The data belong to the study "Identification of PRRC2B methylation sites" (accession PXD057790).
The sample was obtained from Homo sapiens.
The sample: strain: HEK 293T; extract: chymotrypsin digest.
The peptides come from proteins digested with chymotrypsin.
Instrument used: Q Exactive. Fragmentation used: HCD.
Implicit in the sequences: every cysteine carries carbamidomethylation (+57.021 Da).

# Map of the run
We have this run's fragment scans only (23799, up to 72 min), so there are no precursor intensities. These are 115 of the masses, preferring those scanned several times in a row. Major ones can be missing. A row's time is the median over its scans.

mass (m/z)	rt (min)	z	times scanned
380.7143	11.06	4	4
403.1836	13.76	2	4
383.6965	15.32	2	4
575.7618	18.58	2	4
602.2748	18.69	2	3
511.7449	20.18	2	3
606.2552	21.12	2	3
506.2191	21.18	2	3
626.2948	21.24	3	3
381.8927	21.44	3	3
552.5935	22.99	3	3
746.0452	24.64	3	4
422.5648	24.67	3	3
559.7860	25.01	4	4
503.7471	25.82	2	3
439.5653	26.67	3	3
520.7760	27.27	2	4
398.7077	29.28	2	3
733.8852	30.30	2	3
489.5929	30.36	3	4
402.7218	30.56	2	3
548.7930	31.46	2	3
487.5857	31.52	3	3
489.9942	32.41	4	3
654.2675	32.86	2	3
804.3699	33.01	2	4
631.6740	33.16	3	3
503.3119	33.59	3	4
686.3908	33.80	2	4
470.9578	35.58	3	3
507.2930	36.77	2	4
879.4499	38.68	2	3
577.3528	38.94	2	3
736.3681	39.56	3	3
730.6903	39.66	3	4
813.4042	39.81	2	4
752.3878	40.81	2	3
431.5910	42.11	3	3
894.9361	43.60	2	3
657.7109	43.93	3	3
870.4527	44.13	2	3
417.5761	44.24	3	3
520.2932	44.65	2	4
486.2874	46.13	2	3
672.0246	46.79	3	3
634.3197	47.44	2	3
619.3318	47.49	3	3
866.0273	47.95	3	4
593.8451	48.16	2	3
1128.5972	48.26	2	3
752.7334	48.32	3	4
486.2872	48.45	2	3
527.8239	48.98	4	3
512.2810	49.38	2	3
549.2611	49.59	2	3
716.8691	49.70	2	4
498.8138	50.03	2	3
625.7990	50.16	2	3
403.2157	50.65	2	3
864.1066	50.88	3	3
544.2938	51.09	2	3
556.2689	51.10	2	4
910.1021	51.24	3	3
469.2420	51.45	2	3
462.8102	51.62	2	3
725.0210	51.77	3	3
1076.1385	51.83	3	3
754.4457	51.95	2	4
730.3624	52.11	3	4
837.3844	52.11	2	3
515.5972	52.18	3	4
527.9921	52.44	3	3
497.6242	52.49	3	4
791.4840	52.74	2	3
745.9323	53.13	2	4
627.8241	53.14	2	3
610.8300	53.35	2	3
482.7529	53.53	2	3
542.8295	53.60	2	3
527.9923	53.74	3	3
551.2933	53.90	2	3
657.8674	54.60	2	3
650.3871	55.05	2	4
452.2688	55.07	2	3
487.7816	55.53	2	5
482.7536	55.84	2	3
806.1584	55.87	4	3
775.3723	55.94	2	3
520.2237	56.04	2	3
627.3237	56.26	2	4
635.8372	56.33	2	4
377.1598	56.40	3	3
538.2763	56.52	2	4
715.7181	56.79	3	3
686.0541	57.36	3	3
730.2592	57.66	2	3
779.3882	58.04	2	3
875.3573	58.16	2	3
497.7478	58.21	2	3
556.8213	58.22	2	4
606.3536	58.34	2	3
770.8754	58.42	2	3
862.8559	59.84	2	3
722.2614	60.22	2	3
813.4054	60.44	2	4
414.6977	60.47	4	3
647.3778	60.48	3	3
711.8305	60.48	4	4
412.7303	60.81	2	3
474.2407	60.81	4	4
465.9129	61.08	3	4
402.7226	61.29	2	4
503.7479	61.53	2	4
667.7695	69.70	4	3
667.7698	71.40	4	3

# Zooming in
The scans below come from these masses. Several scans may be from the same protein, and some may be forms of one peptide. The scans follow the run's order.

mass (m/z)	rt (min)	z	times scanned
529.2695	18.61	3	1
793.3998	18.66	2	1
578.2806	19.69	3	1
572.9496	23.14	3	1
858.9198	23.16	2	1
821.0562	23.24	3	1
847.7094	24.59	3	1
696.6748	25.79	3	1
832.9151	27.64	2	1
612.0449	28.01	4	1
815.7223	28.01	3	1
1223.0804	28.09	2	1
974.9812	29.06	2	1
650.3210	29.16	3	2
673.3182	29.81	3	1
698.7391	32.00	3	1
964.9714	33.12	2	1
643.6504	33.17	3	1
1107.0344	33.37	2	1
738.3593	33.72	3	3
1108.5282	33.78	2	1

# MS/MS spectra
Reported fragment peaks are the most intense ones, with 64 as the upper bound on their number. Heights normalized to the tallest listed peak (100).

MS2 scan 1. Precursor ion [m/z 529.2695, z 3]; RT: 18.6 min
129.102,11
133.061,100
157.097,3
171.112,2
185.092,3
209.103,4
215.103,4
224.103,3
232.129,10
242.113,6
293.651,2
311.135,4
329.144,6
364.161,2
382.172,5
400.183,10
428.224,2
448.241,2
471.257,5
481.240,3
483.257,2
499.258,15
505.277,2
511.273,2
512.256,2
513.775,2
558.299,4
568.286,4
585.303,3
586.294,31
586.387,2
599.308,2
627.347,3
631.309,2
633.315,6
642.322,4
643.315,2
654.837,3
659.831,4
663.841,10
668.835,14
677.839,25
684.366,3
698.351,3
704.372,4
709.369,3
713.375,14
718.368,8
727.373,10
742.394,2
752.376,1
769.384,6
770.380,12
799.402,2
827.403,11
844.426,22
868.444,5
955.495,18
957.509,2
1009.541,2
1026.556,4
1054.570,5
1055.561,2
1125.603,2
Peak labels: y1 at 133.061 | PS-CO internal at 157.097 | AV internal at 171.112 | PS internal at 185.092 | y2-NH3 at 215.103 | PSG-H2O internal at 224.103 | y2 at 232.129 | PSG internal at 242.113 | b6++ at 293.651 | SPSG internal at 329.144 | PSGSA internal at 400.183 | b4 at 428.224 | b5 at 499.258 | a6 at 558.299 | b6-H2O at 568.286 | b6 at 586.294 | y7 at 631.309 | b14-H2O++ at 633.315 | b14++ at 642.322 | b15-H2O++ at 668.835 | b15++ at 677.839 | b16-H2O++ at 718.368 | b16++ at 727.373 | b8-H2O at 752.376 | b8 at 770.380 | y9-NH3 at 799.402 | b9 at 827.403 | b10 at 955.495
Peptide candidates:
- RPSSASPSGKPSGSAVN - 99%

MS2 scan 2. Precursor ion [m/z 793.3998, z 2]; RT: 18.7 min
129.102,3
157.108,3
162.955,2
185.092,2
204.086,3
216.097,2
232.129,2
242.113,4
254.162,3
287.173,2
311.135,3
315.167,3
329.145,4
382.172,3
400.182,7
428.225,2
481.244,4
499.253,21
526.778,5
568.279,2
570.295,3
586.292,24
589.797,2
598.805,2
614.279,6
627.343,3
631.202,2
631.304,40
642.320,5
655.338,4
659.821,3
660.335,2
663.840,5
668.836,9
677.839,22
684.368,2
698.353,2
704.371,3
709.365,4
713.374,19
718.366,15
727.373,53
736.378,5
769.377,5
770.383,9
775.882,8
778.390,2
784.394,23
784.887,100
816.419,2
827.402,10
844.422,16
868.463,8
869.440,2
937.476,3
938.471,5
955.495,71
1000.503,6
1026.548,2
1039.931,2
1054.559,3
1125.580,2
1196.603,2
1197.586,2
Same neutral mass as scan 1, at another charge and at about the same time. The peaks in common include scan 1's b8, b9, b10, b14++, b15++, b16++, y2 and y7.
Peak labels: PS internal at 185.092 | GSA internal at 216.097 | y2 at 232.129 | PSG internal at 242.113 | b2 at 254.162 | GSAV internal at 315.167 | SPSG internal at 329.145 | PSGSA internal at 400.182 | b4 at 428.225 | PSGSAV internal at 499.253 | b11++ at 526.778 | b6-H2O at 568.279 | b12++ at 570.295 | b6 at 586.292 | b13-H2O++ at 589.797 | b13++ at 598.805 | y7-NH3 at 614.279 | y7 at 631.304 | b14++ at 642.320 | b15-H2O++ at 668.836 | b15++ at 677.839 | b16-H2O++ at 718.366 | b16++ at 727.373 | b8 at 770.383 | precursor-H2O++ at 784.394 | precursor-NH3++ at 784.887 | y9 at 816.419 | b9 at 827.402 | b10-H2O at 937.476 | b10-NH3 at 938.471 | b10 at 955.495 | y11 at 1000.503 | b13 at 1196.603
Peptide candidates:
- RPSSASPSGKPSGSAVN - 99%

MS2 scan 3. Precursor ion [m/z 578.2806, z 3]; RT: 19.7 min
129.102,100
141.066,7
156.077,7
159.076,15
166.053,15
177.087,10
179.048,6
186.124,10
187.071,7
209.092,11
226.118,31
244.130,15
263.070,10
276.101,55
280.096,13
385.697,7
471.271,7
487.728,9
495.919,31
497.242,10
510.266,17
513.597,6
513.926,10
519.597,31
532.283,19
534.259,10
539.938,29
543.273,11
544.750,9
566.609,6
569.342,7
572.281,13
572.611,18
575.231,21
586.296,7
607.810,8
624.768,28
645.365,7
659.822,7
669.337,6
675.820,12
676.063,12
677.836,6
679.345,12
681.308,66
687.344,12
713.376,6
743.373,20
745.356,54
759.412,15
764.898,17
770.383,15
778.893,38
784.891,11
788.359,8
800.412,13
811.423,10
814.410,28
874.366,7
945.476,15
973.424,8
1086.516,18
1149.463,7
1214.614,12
Compared with scan 1, this peptide measures about 147.03 Da heavier. Shared peaks include scan 1's b6, b8 and b15++. Moved by the same mass: scan 1's y1 to 280.096 (y2 here).
Peak labels: y1 at 166.053 | y2-NH3 at 263.070 | y2 at 280.096 | b8++ at 385.697 | precursor-H2O+++ at 572.281 | precursor-NH3+++ at 572.611 | b6 at 586.296 | b15-NH3++ at 669.337 | b15++ at 677.836 | b8 at 770.383
Peptide candidates:
- RPSSASPSGKPSGSAVNM[Oxidation] - 90%
- DKKIVPRDCGCKPC - 5%

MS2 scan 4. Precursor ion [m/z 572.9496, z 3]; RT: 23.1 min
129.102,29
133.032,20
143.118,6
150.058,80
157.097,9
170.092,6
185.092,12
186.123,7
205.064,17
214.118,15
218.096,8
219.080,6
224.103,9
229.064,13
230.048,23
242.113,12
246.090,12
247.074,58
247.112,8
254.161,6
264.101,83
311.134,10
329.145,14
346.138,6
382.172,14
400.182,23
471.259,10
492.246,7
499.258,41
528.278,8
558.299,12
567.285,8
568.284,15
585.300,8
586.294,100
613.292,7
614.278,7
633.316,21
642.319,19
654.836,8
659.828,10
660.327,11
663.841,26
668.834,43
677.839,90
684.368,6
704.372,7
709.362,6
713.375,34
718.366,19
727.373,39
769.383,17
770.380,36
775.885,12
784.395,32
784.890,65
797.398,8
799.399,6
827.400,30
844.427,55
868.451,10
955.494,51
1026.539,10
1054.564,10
Relative to scan 3, this peptide measures about 15.99 Da lighter. Recurring here: scan 3's b6, b8 and b15++. Shifted by that mass: that scan's y1 to 150.058, y2 to 264.101.
Peak labels: y1 at 150.058 | PS-CO internal at 157.097 | PS internal at 185.092 | GK internal at 186.123 | VN internal at 214.118 | PSG-H2O internal at 224.103 | PSG internal at 242.113 | y2-H2O at 246.090 | y2-NH3 at 247.074 | b2 at 254.161 | y2 at 264.101 | SPSG internal at 329.145 | PSGSA internal at 400.182 | b5 at 499.258 | a6 at 558.299 | b6-H2O at 568.284 | b6 at 586.294 | b14-H2O++ at 633.316 | b14++ at 642.319 | b15-H2O++ at 668.834 | b15++ at 677.839 | b16-H2O++ at 718.366 | b16++ at 727.373 | b8 at 770.380 | b17-NH3++ at 775.885 | b17++ at 784.395 | b9 at 827.400 | b10 at 955.494
Peptide candidates:
- RPSSASPSGKPSGSAVNM - 99%

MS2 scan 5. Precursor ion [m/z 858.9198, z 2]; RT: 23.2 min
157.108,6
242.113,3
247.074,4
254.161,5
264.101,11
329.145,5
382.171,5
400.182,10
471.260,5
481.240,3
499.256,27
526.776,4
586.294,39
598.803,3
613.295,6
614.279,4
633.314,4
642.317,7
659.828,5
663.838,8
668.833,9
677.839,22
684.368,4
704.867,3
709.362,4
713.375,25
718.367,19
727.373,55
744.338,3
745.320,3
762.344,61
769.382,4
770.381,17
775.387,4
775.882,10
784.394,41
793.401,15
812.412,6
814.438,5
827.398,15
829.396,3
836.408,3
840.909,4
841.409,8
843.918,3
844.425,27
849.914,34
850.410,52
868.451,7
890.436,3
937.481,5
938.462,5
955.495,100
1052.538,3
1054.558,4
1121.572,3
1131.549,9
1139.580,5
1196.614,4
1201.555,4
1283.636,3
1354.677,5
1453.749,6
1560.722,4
Same neutral mass as scan 4, in a different charge state and at about the same time. The peaks in common include scan 4's b8, b9, b10, b14++, b15++, b16++, b17++ and y2.
Peak labels: PSG internal at 242.113 | y2-NH3 at 247.074 | b2 at 254.161 | y2 at 264.101 | SPSG internal at 329.145 | PSGSA internal at 400.182 | b5 at 499.256 | b11++ at 526.776 | b6 at 586.294 | b13++ at 598.803 | b14-H2O++ at 633.314 | b14++ at 642.317 | b15-H2O++ at 668.833 | b15++ at 677.839 | b16-H2O++ at 718.367 | b16++ at 727.373 | y8-H2O at 744.338 | y8-NH3 at 745.320 | y8 at 762.344 | b8 at 770.381 | b17-H2O++ at 775.387 | b17-NH3++ at 775.882 | b17++ at 784.394 | b9 at 827.398 | precursor-H2O++ at 849.914 | precursor-NH3++ at 850.410 | y9 at 890.436 | b10-H2O at 937.481 | b10-NH3 at 938.462 | b10 at 955.495 | b11 at 1052.538 | b12-H2O at 1121.572 | y12 at 1131.549 | b12 at 1139.580 | b13 at 1196.614 | y13-NH3 at 1201.555 | b14 at 1283.636 | b15 at 1354.677 | b16 at 1453.749 | y17 at 1560.722
Peptide candidates:
- RPSSASPSGKPSGSAVNM - 99%

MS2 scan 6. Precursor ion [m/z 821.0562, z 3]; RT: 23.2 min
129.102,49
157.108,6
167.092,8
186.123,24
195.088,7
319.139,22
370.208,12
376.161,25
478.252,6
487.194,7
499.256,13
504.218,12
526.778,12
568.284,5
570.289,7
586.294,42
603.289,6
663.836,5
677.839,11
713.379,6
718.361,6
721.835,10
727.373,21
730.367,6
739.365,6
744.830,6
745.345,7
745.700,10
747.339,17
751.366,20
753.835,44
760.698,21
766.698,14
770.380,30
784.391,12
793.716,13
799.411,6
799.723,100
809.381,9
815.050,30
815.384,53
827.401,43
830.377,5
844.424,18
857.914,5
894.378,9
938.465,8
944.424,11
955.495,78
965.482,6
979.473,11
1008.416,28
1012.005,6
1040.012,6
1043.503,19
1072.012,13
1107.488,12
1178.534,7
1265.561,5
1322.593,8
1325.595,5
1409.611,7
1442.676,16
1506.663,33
Relative to scan 3, this peptide measures about 728.33 Da heavier. The peaks in common include that scan's b6, b8 and b15++. Moved by the same mass: that scan's y1 to 894.378 (y8 here), y2 to 1008.416 (y9 here).
Peak labels: GH-CO internal at 167.092 | GK internal at 186.123 | GH internal at 195.088 | y2 at 319.139 | PSGK internal at 370.208 | y3 at 376.161 | b10++ at 478.252 | y4-NH3 at 487.194 | y4 at 504.218 | b11++ at 526.778 | b6-H2O at 568.284 | b12++ at 570.289 | b6 at 586.294 | y5 at 603.289 | b15++ at 677.839 | b16-H2O++ at 718.361 | y15-CH4SO++ at 721.835 | b16++ at 727.373 | y15-H2O++ at 744.830 | y7 at 747.339 | y15++ at 753.835 | b8 at 770.380 | b17++ at 784.391 | a9 at 799.411 | precursor-CH4SO+++ at 799.723 | precursor-H2O+++ at 815.050 | precursor-NH3+++ at 815.384 | b9 at 827.401 | y8-CH4SO at 830.377 | b18++ at 857.914 | y8 at 894.378 | b10-NH3 at 938.465 | y9-CH4SO at 944.424 | b10 at 955.495 | b21++ at 979.473 | y9 at 1008.416 | b22++ at 1043.503 | b23++ at 1072.012 | y10 at 1107.488 | y11 at 1178.534 | y12 at 1265.561 | y14 at 1409.611 | y15 at 1506.663
Peptide candidates:
- RPSSASPSGKPSGSAVNM[Oxidation]GSVQGHY - 99%

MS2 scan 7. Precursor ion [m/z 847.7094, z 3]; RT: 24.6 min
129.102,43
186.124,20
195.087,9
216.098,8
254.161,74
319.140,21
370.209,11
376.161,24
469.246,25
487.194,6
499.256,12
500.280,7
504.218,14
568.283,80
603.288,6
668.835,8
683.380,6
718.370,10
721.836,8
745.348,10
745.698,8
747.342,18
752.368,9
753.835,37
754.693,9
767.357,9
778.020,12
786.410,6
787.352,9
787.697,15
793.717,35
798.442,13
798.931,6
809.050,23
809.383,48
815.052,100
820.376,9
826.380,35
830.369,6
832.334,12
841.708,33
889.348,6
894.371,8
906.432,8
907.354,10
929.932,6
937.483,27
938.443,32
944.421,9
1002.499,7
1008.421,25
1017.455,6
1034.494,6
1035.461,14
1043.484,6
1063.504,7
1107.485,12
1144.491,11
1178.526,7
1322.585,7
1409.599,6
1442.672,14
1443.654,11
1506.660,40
Relative to scan 6, this peptide measures about 79.96 Da heavier. Recurring here: scan 6's y7, y8, y9, y10, y11, y14, y15 and y15++. Moved by the same mass, divided by the ion's charge: scan 6's b9 to 907.354, b10 to 1035.461, b16++ to 767.357.
Peak labels: GK internal at 186.124 | GH internal at 195.087 | GSA internal at 216.098 | b2 at 254.161 | y2 at 319.140 | PSGK internal at 370.209 | y3 at 376.161 | b10-H3PO4++ at 469.246 | y4-NH3 at 487.194 | b5 at 499.256 | y4 at 504.218 | b6-H3PO4 at 568.283 | y5 at 603.288 | b15-H3PO4++ at 668.835 | b16-H3PO4++ at 718.370 | y15-CH4SO++ at 721.836 | y7 at 747.342 | b8-H3PO4 at 752.368 | y15++ at 753.835 | b16++ at 767.357 | b9-H3PO4 at 809.383 | precursor-H3PO4+++ at 815.052 | precursor-CH4SO+++ at 826.380 | b8-H2O at 832.334 | precursor-H2O+++ at 841.708 | b9-H2O at 889.348 | y8 at 894.371 | y19-CH4SO++ at 906.432 | b9 at 907.354 | y19-NH3++ at 929.932 | b10-H3PO4 at 937.483 | y19++ at 938.443 | y9-CH4SO at 944.421 | y9 at 1008.421 | b10-H2O at 1017.455 | b22-H3PO4++ at 1034.494 | b10 at 1035.461 | y10-CH4SO at 1043.484 | y10 at 1107.485 | y23++ at 1144.491 | y11 at 1178.526 | y13 at 1322.585 | y14 at 1409.599 | y15-CH4SO at 1442.672 | y15 at 1506.660
Peptide candidates:
- RPSSAS[Phospho]PSGKPSGSAVNM[Oxidation]GSVQGHY - 98%

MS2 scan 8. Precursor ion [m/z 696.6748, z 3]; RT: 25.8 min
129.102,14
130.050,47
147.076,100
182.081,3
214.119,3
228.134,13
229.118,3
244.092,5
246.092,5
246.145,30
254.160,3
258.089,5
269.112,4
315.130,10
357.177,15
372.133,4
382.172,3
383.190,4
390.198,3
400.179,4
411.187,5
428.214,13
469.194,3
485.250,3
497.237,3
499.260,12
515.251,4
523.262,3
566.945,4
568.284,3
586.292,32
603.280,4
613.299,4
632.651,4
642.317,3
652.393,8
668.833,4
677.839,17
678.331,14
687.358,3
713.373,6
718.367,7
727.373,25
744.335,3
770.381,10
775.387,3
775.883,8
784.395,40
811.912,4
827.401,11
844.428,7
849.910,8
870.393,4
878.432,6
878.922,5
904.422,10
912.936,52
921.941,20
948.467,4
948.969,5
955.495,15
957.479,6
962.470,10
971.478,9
Relative to scan 4, this peptide measures about 371.18 Da heavier. Recurring here: scan 4's b6, b8, b9, b10, b14++, b15++, b16++ and b17++.
Peak labels: y1-NH3 at 130.050 | y1 at 147.076 | VN internal at 214.119 | y2-H2O at 228.134 | y2-NH3 at 229.118 | NM internal at 246.092 | y2 at 246.145 | b2 at 254.160 | y4 at 390.198 | PSGSA internal at 400.179 | b5 at 499.260 | b6-H2O at 568.284 | b6 at 586.292 | b14++ at 642.317 | b15-H2O++ at 668.833 | b15++ at 677.839 | b16-H2O++ at 718.367 | b16++ at 727.373 | b8 at 770.381 | b17-H2O++ at 775.387 | b17-NH3++ at 775.883 | b17++ at 784.395 | b9 at 827.401 | b18++ at 849.910 | b19++ at 878.432 | b20-H2O++ at 912.936 | b20++ at 921.941 | b10 at 955.495 | b21-H2O++ at 962.470 | b21++ at 971.478
Peptide candidates:
- RPSSASPSGKPSGSAVNMGSVQ - 99%

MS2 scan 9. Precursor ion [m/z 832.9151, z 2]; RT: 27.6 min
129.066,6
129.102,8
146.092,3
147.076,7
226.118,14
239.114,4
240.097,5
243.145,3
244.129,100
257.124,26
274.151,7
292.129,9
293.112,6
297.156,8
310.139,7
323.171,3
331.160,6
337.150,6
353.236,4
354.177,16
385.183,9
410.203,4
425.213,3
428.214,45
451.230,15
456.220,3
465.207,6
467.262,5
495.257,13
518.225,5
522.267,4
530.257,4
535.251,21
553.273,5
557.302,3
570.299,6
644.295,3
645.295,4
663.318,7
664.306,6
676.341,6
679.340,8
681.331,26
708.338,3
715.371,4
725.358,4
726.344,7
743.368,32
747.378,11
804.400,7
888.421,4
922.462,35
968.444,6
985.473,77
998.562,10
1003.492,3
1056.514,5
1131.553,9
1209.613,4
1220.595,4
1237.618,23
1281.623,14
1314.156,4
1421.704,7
Peak labels: y1-H2O at 129.066 | y1 at 147.076 | y2-H2O at 226.118 | y2 at 244.129 | y3 at 331.160 | y4-H2O at 410.203 | y4 at 428.214 | PSGGPV internal at 495.257 | b5 at 530.257 | b6 at 644.295 | a7 at 715.371 | b7-H2O at 725.358 | b7-NH3 at 726.344 | b7 at 743.368 | y10 at 922.462 | b13-NH3 at 1220.595 | b13 at 1237.618 | b15 at 1421.704
Peptide candidates:
- ADSKQNVPSGGPVPSPQ - 90%

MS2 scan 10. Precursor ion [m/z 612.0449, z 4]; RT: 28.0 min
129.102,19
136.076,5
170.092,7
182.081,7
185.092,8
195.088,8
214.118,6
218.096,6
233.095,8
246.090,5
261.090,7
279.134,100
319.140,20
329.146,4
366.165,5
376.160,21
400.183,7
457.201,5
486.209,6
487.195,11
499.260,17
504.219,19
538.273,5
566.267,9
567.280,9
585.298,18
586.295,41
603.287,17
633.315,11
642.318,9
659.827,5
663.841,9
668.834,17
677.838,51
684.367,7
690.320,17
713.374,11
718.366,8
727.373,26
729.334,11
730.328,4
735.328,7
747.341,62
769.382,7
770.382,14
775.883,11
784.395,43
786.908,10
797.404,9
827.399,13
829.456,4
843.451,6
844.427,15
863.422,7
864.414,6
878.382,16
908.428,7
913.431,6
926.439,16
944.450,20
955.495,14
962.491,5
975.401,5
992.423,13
Against scan 6, the neutral mass is about 16.00 Da lighter. The peaks in common include that scan's b15++, b16++, b17++, y2, y3, y4, y5 and y7. Moved by the same mass: scan 6's y8 to 878.382, y9 to 992.423.
Peak labels: imm(Y) at 136.076 | y1 at 182.081 | PS internal at 185.092 | GH internal at 195.088 | VN internal at 214.118 | NM-CO internal at 218.096 | NM internal at 246.090 | y2 at 319.140 | SPSG internal at 329.146 | y3 at 376.160 | PSGSA internal at 400.183 | y4-H2O at 486.209 | y4-NH3 at 487.195 | b5 at 499.260 | y4 at 504.219 | b6 at 586.295 | y5 at 603.287 | b14-H2O++ at 633.315 | b14++ at 642.318 | b15-H2O++ at 668.834 | b15++ at 677.838 | y6 at 690.320 | b16-H2O++ at 718.366 | b16++ at 727.373 | y7-H2O at 729.334 | y7 at 747.341 | b8 at 770.382 | b17-NH3++ at 775.883 | b17++ at 784.395 | b9 at 827.399 | y8 at 878.382 | b20-NH3++ at 913.431 | b10 at 955.495 | y9-NH3 at 975.401 | y9 at 992.423
Peptide candidates:
- RPSSASPSGKPSGSAVNMGSVQGHY - 99%
Probably co-isolated: EMVKPQSGSPY, charge 2, m/z 611.79; its peaks: b2 at 261.090 | y2 at 279.134 | y3 at 366.165 | y7 at 735.328 | y8 at 863.422 | b9 at 944.450 | y9 at 962.491

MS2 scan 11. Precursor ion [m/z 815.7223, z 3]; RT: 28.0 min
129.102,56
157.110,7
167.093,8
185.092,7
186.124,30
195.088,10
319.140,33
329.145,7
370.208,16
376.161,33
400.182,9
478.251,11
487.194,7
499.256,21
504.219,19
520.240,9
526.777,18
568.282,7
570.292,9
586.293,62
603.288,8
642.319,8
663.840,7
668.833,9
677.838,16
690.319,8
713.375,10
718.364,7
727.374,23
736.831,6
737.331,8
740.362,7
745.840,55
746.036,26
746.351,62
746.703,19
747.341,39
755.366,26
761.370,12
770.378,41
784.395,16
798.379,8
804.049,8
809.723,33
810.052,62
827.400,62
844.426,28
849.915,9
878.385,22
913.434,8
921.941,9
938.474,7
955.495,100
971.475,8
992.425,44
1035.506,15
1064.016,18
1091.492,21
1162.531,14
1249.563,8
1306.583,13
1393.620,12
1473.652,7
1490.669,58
The same neutral mass as scan 10, in a different charge state and at about the same time. Recurring here: that scan's y2, y3, y4, y5, y6, y7, y8 and y9.
Peak labels: GH-CO internal at 167.093 | PS internal at 185.092 | GK internal at 186.124 | GH internal at 195.088 | y2 at 319.140 | SPSG internal at 329.145 | PSGK internal at 370.208 | y3 at 376.161 | PSGSA internal at 400.182 | b10++ at 478.251 | y4-NH3 at 487.194 | y4 at 504.219 | b11++ at 526.777 | b6-H2O at 568.282 | b12++ at 570.292 | b6 at 586.293 | y5 at 603.288 | b14++ at 642.319 | b15-H2O++ at 668.833 | b15++ at 677.838 | y6 at 690.319 | b16-H2O++ at 718.364 | b16++ at 727.374 | y15-H2O++ at 736.831 | y15-NH3++ at 737.331 | y15++ at 745.840 | y7 at 747.341 | b8 at 770.378 | b17++ at 784.395 | precursor-H2O+++ at 809.723 | precursor-NH3+++ at 810.052 | b9 at 827.400 | b18++ at 849.915 | y8 at 878.385 | b20-NH3++ at 913.434 | b20++ at 921.941 | b10-NH3 at 938.474 | b10 at 955.495 | b21++ at 971.475 | y9 at 992.425 | b22++ at 1035.506 | b23++ at 1064.016 | y10 at 1091.492 | y11 at 1162.531 | y12 at 1249.563 | y13 at 1306.583 | y14 at 1393.620 | y15-NH3 at 1473.652 | y15 at 1490.669
Peptide candidates:
- RPSSASPSGKPSGSAVNMGSVQGHY - 99%

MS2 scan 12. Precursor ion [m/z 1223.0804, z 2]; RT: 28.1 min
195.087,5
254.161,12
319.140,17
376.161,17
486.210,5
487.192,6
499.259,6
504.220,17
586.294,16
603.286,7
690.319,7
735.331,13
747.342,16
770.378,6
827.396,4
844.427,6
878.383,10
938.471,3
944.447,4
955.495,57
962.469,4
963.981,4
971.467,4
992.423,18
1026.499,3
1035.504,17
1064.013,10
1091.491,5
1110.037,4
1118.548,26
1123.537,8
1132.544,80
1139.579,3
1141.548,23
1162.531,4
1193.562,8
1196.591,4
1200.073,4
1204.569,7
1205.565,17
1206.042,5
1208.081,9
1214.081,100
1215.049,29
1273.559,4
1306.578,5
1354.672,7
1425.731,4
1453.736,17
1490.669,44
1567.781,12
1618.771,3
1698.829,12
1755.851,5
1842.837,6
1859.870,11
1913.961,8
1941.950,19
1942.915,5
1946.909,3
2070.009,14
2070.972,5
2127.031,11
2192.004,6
Same neutral mass as scan 11, in a different charge state and at about the same time. Shared peaks include that scan's y6, y7, y8, y9, y10, y11, y13 and y15.
Peak labels: GH internal at 195.087 | b2 at 254.161 | y2 at 319.140 | y3 at 376.161 | y4-H2O at 486.210 | y4-NH3 at 487.192 | b5 at 499.259 | y4 at 504.220 | b6 at 586.294 | y5 at 603.286 | y6 at 690.319 | y7 at 747.342 | b8 at 770.378 | b9 at 827.396 | y8 at 878.383 | b10-NH3 at 938.471 | b10 at 955.495 | b21-H2O++ at 962.469 | b21++ at 971.467 | y9 at 992.423 | b22-H2O++ at 1026.499 | b22++ at 1035.504 | b23++ at 1064.013 | y10 at 1091.491 | b24-H2O++ at 1123.537 | b24++ at 1132.544 | b12 at 1139.579 | y11 at 1162.531 | b13 at 1196.591 | precursor-H2O++ at 1214.081 | y13 at 1306.578 | b15 at 1354.672 | b16 at 1453.736 | y15 at 1490.669 | b17 at 1567.781 | y16 at 1618.771 | b18 at 1698.829 | b19 at 1755.851 | y19-NH3 at 1842.837 | y19 at 1859.870 | b21 at 1941.950 | y20 at 1946.909 | b22 at 2070.009 | b23 at 2127.031 | y23 at 2192.004
Peptide candidates:
- RPSSASPSGKPSGSAVNMGSVQGHY - 99%

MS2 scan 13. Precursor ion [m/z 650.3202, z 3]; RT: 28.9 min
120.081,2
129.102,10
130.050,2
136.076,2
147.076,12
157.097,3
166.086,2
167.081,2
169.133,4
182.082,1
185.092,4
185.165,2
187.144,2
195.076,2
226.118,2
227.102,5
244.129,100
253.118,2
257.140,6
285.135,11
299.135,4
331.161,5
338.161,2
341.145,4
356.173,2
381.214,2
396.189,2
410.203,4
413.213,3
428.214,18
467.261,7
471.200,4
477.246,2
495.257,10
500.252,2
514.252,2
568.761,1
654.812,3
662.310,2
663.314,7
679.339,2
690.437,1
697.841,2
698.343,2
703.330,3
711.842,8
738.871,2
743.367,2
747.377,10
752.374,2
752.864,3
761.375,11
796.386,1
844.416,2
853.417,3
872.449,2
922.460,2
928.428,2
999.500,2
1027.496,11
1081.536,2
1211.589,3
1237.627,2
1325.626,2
Compared with scan 9, the neutral mass is about 284.12 Da heavier. Shared peaks include that scan's y1, y2, y3, y4 and y10. Shifted by that mass: that scan's b6 to 928.428 (b8 here), b7 to 1027.496 (b9 here).
Peak labels: imm(F) at 120.081 | y1-NH3 at 130.050 | y1 at 147.076 | PS-CO internal at 157.097 | PS-H2O internal at 167.081 | PS internal at 185.092 | y2-H2O at 226.118 | y2-NH3 at 227.102 | y2 at 244.129 | a2 at 257.140 | b2 at 285.135 | PSGG internal at 299.135 | y3 at 331.161 | b3-H2O at 338.161 | b3 at 356.173 | PVPS internal at 381.214 | PSGGP internal at 396.189 | y4-H2O at 410.203 | y4 at 428.214 | b4 at 471.200 | PSGGPV internal at 495.257 | b9++ at 514.252 | b13++ at 663.314 | b14-NH3++ at 703.330 | b14++ at 711.842 | b15-H2O++ at 752.374 | b15-NH3++ at 752.864 | b15++ at 761.375 | b17-H2O++ at 844.416 | b17++ at 853.417 | y10 at 922.460 | b8 at 928.428 | a9 at 999.500 | b9 at 1027.496 | b11 at 1211.589 | b13 at 1325.626
Peptide candidates:
- HFADSKQNVPSGGPVPSPQ - 99%

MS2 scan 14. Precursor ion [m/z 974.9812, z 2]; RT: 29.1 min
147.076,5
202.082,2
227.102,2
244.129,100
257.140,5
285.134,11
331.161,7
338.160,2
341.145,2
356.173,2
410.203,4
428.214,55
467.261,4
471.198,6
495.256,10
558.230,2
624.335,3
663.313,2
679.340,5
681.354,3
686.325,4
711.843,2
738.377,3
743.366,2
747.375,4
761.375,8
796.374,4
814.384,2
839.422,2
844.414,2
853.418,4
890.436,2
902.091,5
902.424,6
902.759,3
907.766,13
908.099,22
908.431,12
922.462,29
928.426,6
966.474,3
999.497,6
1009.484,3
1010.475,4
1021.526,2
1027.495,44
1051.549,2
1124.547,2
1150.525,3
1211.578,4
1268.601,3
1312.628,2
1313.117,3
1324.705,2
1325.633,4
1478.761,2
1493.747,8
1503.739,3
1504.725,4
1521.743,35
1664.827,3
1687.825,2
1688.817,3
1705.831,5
The same neutral mass as scan 13, at another charge and at about the same time. The peaks in common include that scan's b14++, b15++, b17++, y1, y2, y3, y4 and y10.
Peak labels: y1 at 147.076 | SGG internal at 202.082 | y2-NH3 at 227.102 | y2 at 244.129 | a2 at 257.140 | b2 at 285.134 | y3 at 331.161 | b3-H2O at 338.160 | b3 at 356.173 | y4-H2O at 410.203 | y4 at 428.214 | b4 at 471.198 | PSGGPV internal at 495.256 | b5 at 558.230 | y6 at 624.335 | b13++ at 663.313 | y7 at 681.354 | b6 at 686.325 | b14++ at 711.843 | y8 at 738.377 | b15++ at 761.375 | b7-H2O at 796.374 | b7 at 814.384 | b17-H2O++ at 844.414 | b17++ at 853.418 | y10 at 922.462 | b8 at 928.426 | precursor-NH3++ at 966.474 | a9 at 999.497 | b9-H2O at 1009.484 | b9-NH3 at 1010.475 | y11 at 1021.526 | b9 at 1027.495 | b10 at 1124.547 | b11 at 1211.578 | b12 at 1268.601 | b13 at 1325.633 | y15 at 1478.761 | a15 at 1493.747 | b15-H2O at 1503.739 | b15-NH3 at 1504.725 | b15 at 1521.743 | y17 at 1664.827 | b17-H2O at 1687.825 | b17-H2O isotope at 1688.817 | b17 at 1705.831
Peptide candidates:
- HFADSKQNVPSGGPVPSPQ - 99%

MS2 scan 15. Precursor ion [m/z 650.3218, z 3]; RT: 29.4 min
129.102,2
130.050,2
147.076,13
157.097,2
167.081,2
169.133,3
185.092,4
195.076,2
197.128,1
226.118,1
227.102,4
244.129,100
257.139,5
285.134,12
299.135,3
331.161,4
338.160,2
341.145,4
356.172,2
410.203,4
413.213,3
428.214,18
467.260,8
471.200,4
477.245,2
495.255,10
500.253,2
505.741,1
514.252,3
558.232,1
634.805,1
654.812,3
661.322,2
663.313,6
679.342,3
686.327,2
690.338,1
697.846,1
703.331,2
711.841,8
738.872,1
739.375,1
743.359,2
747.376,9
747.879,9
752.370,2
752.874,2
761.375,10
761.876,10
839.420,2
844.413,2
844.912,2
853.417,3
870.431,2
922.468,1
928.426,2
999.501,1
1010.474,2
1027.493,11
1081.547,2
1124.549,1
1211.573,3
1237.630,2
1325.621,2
Same neutral mass as scan 14, at another charge and at about the same time. The peaks in common include that scan's b14++, b15++, b17++, y1, y2, y3, y4 and y10.
Peak labels: y1-NH3 at 130.050 | y1 at 147.076 | PS-CO internal at 157.097 | PS-H2O internal at 167.081 | VP-CO internal at 169.133 | PS internal at 185.092 | VP internal at 197.128 | y2-H2O at 226.118 | y2-NH3 at 227.102 | y2 at 244.129 | a2 at 257.139 | b2 at 285.134 | PSGG internal at 299.135 | y3 at 331.161 | b3-H2O at 338.160 | b3 at 356.172 | y4-H2O at 410.203 | y4 at 428.214 | b4 at 471.200 | PSGGPV internal at 495.255 | b9-NH3++ at 505.741 | b9++ at 514.252 | b5 at 558.232 | b12++ at 634.805 | b13++ at 663.313 | b6 at 686.327 | b14-NH3++ at 703.331 | b14++ at 711.841 | b15-H2O++ at 752.370 | b15-H2O++ isotope at 752.874 | b15++ at 761.375 | b15++ isotope at 761.876 | b17-H2O++ at 844.413 | b17-NH3++ at 844.912 | b17++ at 853.417 | y10 at 922.468 | b8 at 928.426 | a9 at 999.501 | b9-NH3 at 1010.474 | b9 at 1027.493 | b10 at 1124.549 | b11 at 1211.573 | b13 at 1325.621
Peptide candidates:
- HFADSKQNVPSGGPVPSPQ - 99%

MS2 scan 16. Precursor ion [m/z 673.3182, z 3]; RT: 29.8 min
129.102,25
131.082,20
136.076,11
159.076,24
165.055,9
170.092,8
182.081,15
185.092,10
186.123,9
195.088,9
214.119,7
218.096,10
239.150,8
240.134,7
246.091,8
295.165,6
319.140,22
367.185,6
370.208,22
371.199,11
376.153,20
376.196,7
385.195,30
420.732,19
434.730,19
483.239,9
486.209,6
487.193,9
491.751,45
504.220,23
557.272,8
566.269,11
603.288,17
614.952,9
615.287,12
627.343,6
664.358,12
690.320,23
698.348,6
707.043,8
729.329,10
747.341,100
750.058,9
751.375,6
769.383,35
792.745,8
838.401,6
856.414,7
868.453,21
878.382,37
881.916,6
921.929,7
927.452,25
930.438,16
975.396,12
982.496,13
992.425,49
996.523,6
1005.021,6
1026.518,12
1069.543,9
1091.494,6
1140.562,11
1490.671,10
Against scan 11, the neutral mass is about 427.21 Da lighter. Recurring here: scan 11's y4, y5, y6, y7, y8, y9, y10 and y15. Moved by the same mass: scan 11's b6 to 159.076 (b2 here).
Peak labels: a2 at 131.082 | imm(Y) at 136.076 | b2 at 159.076 | y1 at 182.081 | SP internal at 185.092 | GK internal at 186.123 | GH internal at 195.088 | VN internal at 214.119 | NM-CO internal at 218.096 | NM internal at 246.091 | y2 at 319.140 | PSGK internal at 370.208 | b9++ at 385.195 | y4-H2O at 486.209 | y4-NH3 at 487.193 | y4 at 504.220 | y5 at 603.288 | y6 at 690.320 | y7-H2O at 729.329 | y7 at 747.341 | b9-H2O at 751.375 | b9 at 769.383 | y17++ at 838.401 | b10 at 856.414 | y8 at 878.382 | y18++ at 881.916 | y19-NH3++ at 921.929 | b11 at 927.452 | y19++ at 930.438 | y9-NH3 at 975.396 | y9 at 992.425 | b12 at 1026.518 | y10 at 1091.494 | b13 at 1140.562 | y15 at 1490.671
Peptide candidates:
- ASPSGKPSGSAVNMGSVQGHY - 99%

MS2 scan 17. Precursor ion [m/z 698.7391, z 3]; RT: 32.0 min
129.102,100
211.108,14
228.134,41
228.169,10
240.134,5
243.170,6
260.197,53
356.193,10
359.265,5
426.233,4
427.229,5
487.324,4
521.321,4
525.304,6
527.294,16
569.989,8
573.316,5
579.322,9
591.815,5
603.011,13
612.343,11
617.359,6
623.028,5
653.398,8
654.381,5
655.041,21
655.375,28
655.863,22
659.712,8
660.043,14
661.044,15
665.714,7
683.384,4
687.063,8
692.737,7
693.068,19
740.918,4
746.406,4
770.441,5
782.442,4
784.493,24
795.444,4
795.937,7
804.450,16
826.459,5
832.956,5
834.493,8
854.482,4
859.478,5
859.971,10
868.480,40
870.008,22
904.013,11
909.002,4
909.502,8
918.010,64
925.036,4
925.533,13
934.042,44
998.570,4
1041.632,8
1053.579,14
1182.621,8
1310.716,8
Peak labels: b2-NH3 at 211.108 | b2 at 228.134 | VK internal at 228.169 | y2-NH3 at 243.170 | y2 at 260.197 | b3 at 356.193 | y3 at 359.265 | PSLGA internal at 426.233 | b4 at 427.229 | y5 at 487.324 | y10++ at 521.321 | PSLGAV internal at 525.304 | b9++ at 527.294 | b10++ at 591.815 | y17+++ at 623.028 | b11++ at 655.863 | y18+++ at 665.714 | b6 at 683.384 | precursor-H2O+++ at 692.737 | precursor-NH3+++ at 693.068 | y14++ at 770.441 | y8 at 784.493 | b14-H2O++ at 795.444 | b14-NH3++ at 795.937 | b14++ at 804.450 | b15++ at 832.956 | y15++ at 834.493 | b16-H2O++ at 859.478 | b16-NH3++ at 859.971 | b16++ at 868.480 | y16++ at 870.008 | b17-H2O++ at 909.002 | b17-NH3++ at 909.502 | b17++ at 918.010 | y17-H2O++ at 925.036 | y17-NH3++ at 925.533 | y17++ at 934.042 | y10 at 1041.632 | b9 at 1053.579 | b10 at 1182.621 | b11 at 1310.716
Peptide candidates:
- VQQAKQRVDEKPSLGAVKL - 99%

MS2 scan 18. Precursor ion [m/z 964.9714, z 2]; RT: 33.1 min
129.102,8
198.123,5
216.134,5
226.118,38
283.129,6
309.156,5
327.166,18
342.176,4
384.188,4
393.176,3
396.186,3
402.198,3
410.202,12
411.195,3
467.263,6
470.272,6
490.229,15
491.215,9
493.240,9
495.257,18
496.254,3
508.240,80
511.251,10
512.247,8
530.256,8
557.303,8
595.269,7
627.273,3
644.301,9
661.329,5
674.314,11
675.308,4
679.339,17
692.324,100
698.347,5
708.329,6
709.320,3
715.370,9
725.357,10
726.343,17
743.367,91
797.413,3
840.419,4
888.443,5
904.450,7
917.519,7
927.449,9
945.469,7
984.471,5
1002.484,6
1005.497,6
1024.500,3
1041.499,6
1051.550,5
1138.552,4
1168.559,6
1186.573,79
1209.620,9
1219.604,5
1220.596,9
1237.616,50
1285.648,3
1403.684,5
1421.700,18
Against scan 9, the neutral mass is about 264.11 Da heavier. The peaks in common include that scan's b5, b6, b7, b13 and b15. Shifted by that mass: scan 9's y2 to 508.240 (y4 here), y3 to 595.269 (y5 here), y4 to 692.324 (y6 here), y10 to 1186.573 (y12 here).
Peak labels: PQ-CO internal at 198.123 | SK internal at 216.134 | PQ internal at 226.118 | y2 at 283.129 | PQT-H2O internal at 309.156 | PQT internal at 327.166 | QNV internal at 342.176 | b4-H2O at 384.188 | y3-H2O at 393.176 | PSGGP internal at 396.186 | b4 at 402.198 | PSPQ internal at 410.202 | KQNV internal at 470.272 | y4-H2O at 490.229 | y4-NH3 at 491.215 | PSGGPV internal at 495.257 | y4 at 508.240 | PSPQT internal at 511.251 | b5-H2O at 512.247 | b5 at 530.256 | y5 at 595.269 | b6-NH3 at 627.273 | b6 at 644.301 | y6-H2O at 674.314 | y6 at 692.324 | a7 at 715.370 | b7-H2O at 725.357 | b7-NH3 at 726.343 | b7 at 743.367 | b8 at 840.419 | y8 at 888.443 | b9 at 927.449 | y9 at 945.469 | b10 at 984.471 | y10 at 1002.484 | b11 at 1041.499 | b12 at 1138.552 | y12-H2O at 1168.559 | y12 at 1186.573 | a13 at 1209.620 | b13-H2O at 1219.604 | b13-NH3 at 1220.596 | b13 at 1237.616 | y13 at 1285.648 | b15-H2O at 1403.684 | b15 at 1421.700
Peptide candidates:
- ADSKQNVPSGGPVPSPQTY - 99%

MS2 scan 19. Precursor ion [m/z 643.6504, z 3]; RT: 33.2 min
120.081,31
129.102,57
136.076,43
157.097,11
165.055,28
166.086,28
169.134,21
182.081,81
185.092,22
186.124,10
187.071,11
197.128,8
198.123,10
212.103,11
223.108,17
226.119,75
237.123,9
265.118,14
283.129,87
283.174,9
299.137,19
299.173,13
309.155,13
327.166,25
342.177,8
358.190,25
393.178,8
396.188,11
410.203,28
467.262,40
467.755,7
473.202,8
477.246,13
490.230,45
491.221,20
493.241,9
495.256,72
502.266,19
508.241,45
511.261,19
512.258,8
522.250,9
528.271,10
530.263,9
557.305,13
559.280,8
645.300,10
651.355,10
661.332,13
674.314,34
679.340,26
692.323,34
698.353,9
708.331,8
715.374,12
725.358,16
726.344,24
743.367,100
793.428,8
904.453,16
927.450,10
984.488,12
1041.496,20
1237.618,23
Same neutral mass as scan 18, in a different charge state and at about the same time. Recurring here: scan 18's b7, b9, b11, b13, y2, y4 and y6.
Peak labels: imm(Y) at 136.076 | PS-CO internal at 157.097 | VP-CO internal at 169.134 | y1 at 182.081 | PS internal at 185.092 | b2 at 187.071 | VP internal at 197.128 | PQ-CO internal at 198.123 | GGP internal at 212.103 | PQ internal at 226.119 | y2-H2O at 265.118 | y2 at 283.129 | PSGG internal at 299.137 | PQT-H2O internal at 309.155 | PQT internal at 327.166 | QNV internal at 342.177 | y3-H2O at 393.178 | PSGGP internal at 396.188 | PSPQ internal at 410.203 | y4-H2O at 490.230 | PSGGPV internal at 495.256 | y4 at 508.241 | y6-H2O at 674.314 | y6 at 692.323 | a7 at 715.374 | b7-H2O at 725.358 | b7-NH3 at 726.344 | b7 at 743.367 | b9 at 927.450 | b11 at 1041.496 | b13 at 1237.618
Peptide candidates:
- ADSKQNVPSGGPVPSPQTY - 99%

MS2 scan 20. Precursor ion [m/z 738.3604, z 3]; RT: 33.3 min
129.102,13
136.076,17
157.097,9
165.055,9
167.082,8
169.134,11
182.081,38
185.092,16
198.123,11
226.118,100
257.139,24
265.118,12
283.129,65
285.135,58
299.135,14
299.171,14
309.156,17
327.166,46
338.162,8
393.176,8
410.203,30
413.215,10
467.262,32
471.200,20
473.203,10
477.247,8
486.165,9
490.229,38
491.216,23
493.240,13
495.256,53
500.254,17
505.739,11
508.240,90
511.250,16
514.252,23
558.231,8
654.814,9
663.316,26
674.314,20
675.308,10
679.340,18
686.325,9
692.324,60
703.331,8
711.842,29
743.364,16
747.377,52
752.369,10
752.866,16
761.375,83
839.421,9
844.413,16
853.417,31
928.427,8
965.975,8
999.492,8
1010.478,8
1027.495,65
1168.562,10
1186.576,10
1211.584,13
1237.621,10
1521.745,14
Compared with scan 14, this peptide measures about 264.11 Da heavier. Recurring here: scan 14's b8, b9, b11, b13++, b14++, b15, b15++ and b17++. Shifted by that mass: scan 14's y2 to 508.240 (y4 here), y4 to 692.324 (y6 here), y10 to 1186.576 (y12 here).
Peak labels: imm(Y) at 136.076 | PS-CO internal at 157.097 | PS-H2O internal at 167.082 | y1 at 182.081 | PS internal at 185.092 | PQ-CO internal at 198.123 | PQ internal at 226.118 | a2 at 257.139 | y2-H2O at 265.118 | y2 at 283.129 | b2 at 285.135 | PSGG internal at 299.135 | PQT-H2O internal at 309.156 | PQT internal at 327.166 | b3-H2O at 338.162 | y3-H2O at 393.176 | PSPQ internal at 410.203 | b4 at 471.200 | y4-H2O at 490.229 | y4-NH3 at 491.216 | PSGGPV internal at 495.256 | b9-NH3++ at 505.739 | y4 at 508.240 | PSPQT internal at 511.250 | b9++ at 514.252 | b5 at 558.231 | b13++ at 663.316 | y6-H2O at 674.314 | b6 at 686.325 | y6 at 692.324 | b14-NH3++ at 703.331 | b14++ at 711.842 | b15-H2O++ at 752.369 | b15-NH3++ at 752.866 | b15++ at 761.375 | b17-H2O++ at 844.413 | b17++ at 853.417 | b8 at 928.427 | b19++ at 965.975 | b9-NH3 at 1010.478 | b9 at 1027.495 | y12-H2O at 1168.562 | y12 at 1186.576 | b11 at 1211.584 | b15 at 1521.745
Peptide candidates:
- HFADSKQNVPSGGPVPSPQTY - 99%

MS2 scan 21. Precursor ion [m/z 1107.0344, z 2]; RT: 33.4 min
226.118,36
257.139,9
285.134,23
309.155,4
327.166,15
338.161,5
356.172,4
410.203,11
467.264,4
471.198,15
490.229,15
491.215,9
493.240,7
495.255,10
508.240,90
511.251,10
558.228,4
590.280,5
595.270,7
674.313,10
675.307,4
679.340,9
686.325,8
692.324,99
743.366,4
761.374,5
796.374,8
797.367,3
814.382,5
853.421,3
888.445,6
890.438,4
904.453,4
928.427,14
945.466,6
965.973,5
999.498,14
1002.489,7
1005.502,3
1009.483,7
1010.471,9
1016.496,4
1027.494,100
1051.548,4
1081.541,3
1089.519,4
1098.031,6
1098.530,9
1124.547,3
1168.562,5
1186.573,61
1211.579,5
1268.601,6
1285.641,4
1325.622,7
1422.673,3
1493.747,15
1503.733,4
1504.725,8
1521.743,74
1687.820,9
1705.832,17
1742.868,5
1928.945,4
Same neutral mass as scan 20, in a different charge state and at about the same time. Recurring here: scan 20's b11, b15, b15++, b17++, b19++, y4, y6 and y12.
Peak labels: PQ internal at 226.118 | a2 at 257.139 | b2 at 285.134 | PQT-H2O internal at 309.155 | PQT internal at 327.166 | b3-H2O at 338.161 | b3 at 356.172 | PSPQ internal at 410.203 | b4 at 471.198 | y4-H2O at 490.229 | y4-NH3 at 491.215 | PSGGPV internal at 495.255 | y4 at 508.240 | PSPQT internal at 511.251 | b5 at 558.228 | y5 at 595.270 | y6-H2O at 674.313 | b6 at 686.325 | y6 at 692.324 | b15++ at 761.374 | b7-H2O at 796.374 | b7 at 814.382 | b17++ at 853.421 | y8 at 888.445 | b8 at 928.427 | y9 at 945.466 | b19++ at 965.973 | a9 at 999.498 | y10 at 1002.489 | b9-H2O at 1009.483 | b9-NH3 at 1010.471 | b20++ at 1016.496 | b9 at 1027.494 | y11 at 1089.519 | precursor-H2O++ at 1098.031 | precursor-NH3++ at 1098.530 | b10 at 1124.547 | y12-H2O at 1168.562 | y12 at 1186.573 | b11 at 1211.579 | b12 at 1268.601 | y13 at 1285.641 | b13 at 1325.622 | b14 at 1422.673 | a15 at 1493.747 | b15-H2O at 1503.733 | b15-NH3 at 1504.725 | b15 at 1521.743 | b17-H2O at 1687.820 | b17 at 1705.832 | y17 at 1742.868 | y19 at 1928.945
Peptide candidates:
- HFADSKQNVPSGGPVPSPQTY - 99%

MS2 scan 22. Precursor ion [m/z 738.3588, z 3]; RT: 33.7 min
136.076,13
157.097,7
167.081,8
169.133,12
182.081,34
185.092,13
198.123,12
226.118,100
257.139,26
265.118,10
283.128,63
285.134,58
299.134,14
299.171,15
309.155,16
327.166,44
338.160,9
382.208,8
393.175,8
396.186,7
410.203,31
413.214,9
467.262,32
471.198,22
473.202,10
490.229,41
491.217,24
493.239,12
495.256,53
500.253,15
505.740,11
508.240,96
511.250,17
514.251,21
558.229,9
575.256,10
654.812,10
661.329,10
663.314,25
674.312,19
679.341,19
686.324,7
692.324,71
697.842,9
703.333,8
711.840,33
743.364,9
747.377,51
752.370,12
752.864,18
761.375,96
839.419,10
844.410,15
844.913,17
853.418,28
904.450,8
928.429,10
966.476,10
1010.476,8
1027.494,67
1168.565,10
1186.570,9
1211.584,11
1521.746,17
Same neutral mass as scan 21, in a different charge state and at about the same time. Shared peaks include scan 21's b9, b11, b15, b15++, b17++, y4, y6 and y12.
Peak labels: imm(Y) at 136.076 | PS-CO internal at 157.097 | PS-H2O internal at 167.081 | y1 at 182.081 | PS internal at 185.092 | PQ-CO internal at 198.123 | PQ internal at 226.118 | a2 at 257.139 | y2-H2O at 265.118 | y2 at 283.128 | b2 at 285.134 | PSGG internal at 299.134 | PQT-H2O internal at 309.155 | PQT internal at 327.166 | b3-H2O at 338.160 | y3-H2O at 393.175 | PSGGP internal at 396.186 | PSPQ internal at 410.203 | b4 at 471.198 | y4-H2O at 490.229 | y4-NH3 at 491.217 | PSGGPV internal at 495.256 | b9-NH3++ at 505.740 | y4 at 508.240 | PSPQT internal at 511.250 | b9++ at 514.251 | b5 at 558.229 | b13++ at 663.314 | y6-H2O at 674.312 | b6 at 686.324 | y6 at 692.324 | b14-NH3++ at 703.333 | b14++ at 711.840 | b15-H2O++ at 752.370 | b15-NH3++ at 752.864 | b15++ at 761.375 | b17-H2O++ at 844.410 | b17-H2O++ isotope at 844.913 | b17++ at 853.418 | b8 at 928.429 | b9-NH3 at 1010.476 | b9 at 1027.494 | y12-H2O at 1168.565 | y12 at 1186.570 | b11 at 1211.584 | b15 at 1521.746
Peptide candidates:
- HFADSKQNVPSGGPVPSPQTY - 99%

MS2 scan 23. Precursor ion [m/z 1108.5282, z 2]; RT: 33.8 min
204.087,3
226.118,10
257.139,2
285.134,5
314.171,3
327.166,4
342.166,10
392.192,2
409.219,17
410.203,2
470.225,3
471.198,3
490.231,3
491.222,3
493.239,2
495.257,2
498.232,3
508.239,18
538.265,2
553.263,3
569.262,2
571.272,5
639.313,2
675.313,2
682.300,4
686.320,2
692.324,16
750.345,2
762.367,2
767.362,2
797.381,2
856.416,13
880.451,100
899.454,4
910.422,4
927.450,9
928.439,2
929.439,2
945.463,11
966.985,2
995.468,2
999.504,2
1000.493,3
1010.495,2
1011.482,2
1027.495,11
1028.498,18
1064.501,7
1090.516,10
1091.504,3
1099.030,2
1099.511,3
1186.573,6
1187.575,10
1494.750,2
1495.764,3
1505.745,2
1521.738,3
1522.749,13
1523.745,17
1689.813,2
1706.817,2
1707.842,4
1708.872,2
Peak labels: a2 at 257.139 | b2 at 285.134 | PQT internal at 327.166 | PSPQ internal at 410.203 | b4 at 471.198 | y4-H2O at 490.231 | PSGGPV internal at 495.257 | y4 at 508.239 | b6 at 686.320 | y6 at 692.324 | b8-H2O at 910.422 | y9-H2O at 927.450 | y9 at 945.463 | a9 at 999.504 | b9 at 1027.495 | b9 isotope at 1028.498 | y12 at 1186.573 | y12 isotope at 1187.575 | b15 at 1521.738 | b15 isotope at 1522.749 | b15 2nd isotope at 1523.745
Peptide candidates:
- HFADSKQNVPSGGPVPSPQTY via the M+3 peak - 45%
- HFADSKQN[Deamidated]VPSGGPVPSPQTY via the M+2 peak - 35%
- HFADSKQ[Deamidated]NVPSGGPVPSPQTY via the M+2 peak - 10%

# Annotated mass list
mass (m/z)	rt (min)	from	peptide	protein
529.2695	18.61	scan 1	RPSSASPSGKPSGSAVN	PRRC2B
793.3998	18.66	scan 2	RPSSASPSGKPSGSAVN	PRRC2B
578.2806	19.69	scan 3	RPSSASPSGKPSGSAVNM[Oxidation]	PRRC2B
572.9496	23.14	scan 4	RPSSASPSGKPSGSAVNM	PRRC2B
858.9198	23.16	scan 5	RPSSASPSGKPSGSAVNM	PRRC2B
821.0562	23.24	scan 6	RPSSASPSGKPSGSAVNM[Oxidation]GSVQGHY	PRRC2B
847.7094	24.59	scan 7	RPSSAS[Phospho]PSGKPSGSAVNM[Oxidation]GSVQGHY	PRRC2B
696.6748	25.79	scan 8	RPSSASPSGKPSGSAVNMGSVQ	PRRC2B
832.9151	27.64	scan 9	ADSKQNVPSGGPVPSPQ	PRRC2B
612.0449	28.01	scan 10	RPSSASPSGKPSGSAVNMGSVQGHY	PRRC2B
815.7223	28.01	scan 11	RPSSASPSGKPSGSAVNMGSVQGHY	PRRC2B
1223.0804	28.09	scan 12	RPSSASPSGKPSGSAVNMGSVQGHY	PRRC2B
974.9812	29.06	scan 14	HFADSKQNVPSGGPVPSPQ	PRRC2B
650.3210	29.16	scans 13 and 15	HFADSKQNVPSGGPVPSPQ	PRRC2B
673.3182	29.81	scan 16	ASPSGKPSGSAVNMGSVQGHY	PRRC2B
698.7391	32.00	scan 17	VQQAKQRVDEKPSLGAVKL	PRRC2B
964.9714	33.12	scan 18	ADSKQNVPSGGPVPSPQTY	PRRC2B
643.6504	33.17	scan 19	ADSKQNVPSGGPVPSPQTY	PRRC2B
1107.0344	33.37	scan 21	HFADSKQNVPSGGPVPSPQTY	PRRC2B
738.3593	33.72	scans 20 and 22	HFADSKQNVPSGGPVPSPQTY	PRRC2B
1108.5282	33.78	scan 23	HFADSKQNVPSGGPVPSPQTY via the M+3 peak (uncertain)	PRRC2B

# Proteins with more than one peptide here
- Scans 1, 2, 3, 4, 5, 6, 7, 8, 9, 10, 11, 12, 13, 14, 15, 16, 17, 18, 19, 20, 21, 22 and 23: 10 peptides of Protein PRRC2B (PRRC2B, Q5JSZ5). These scans cover residues 2137-2201 of its 2229 residues.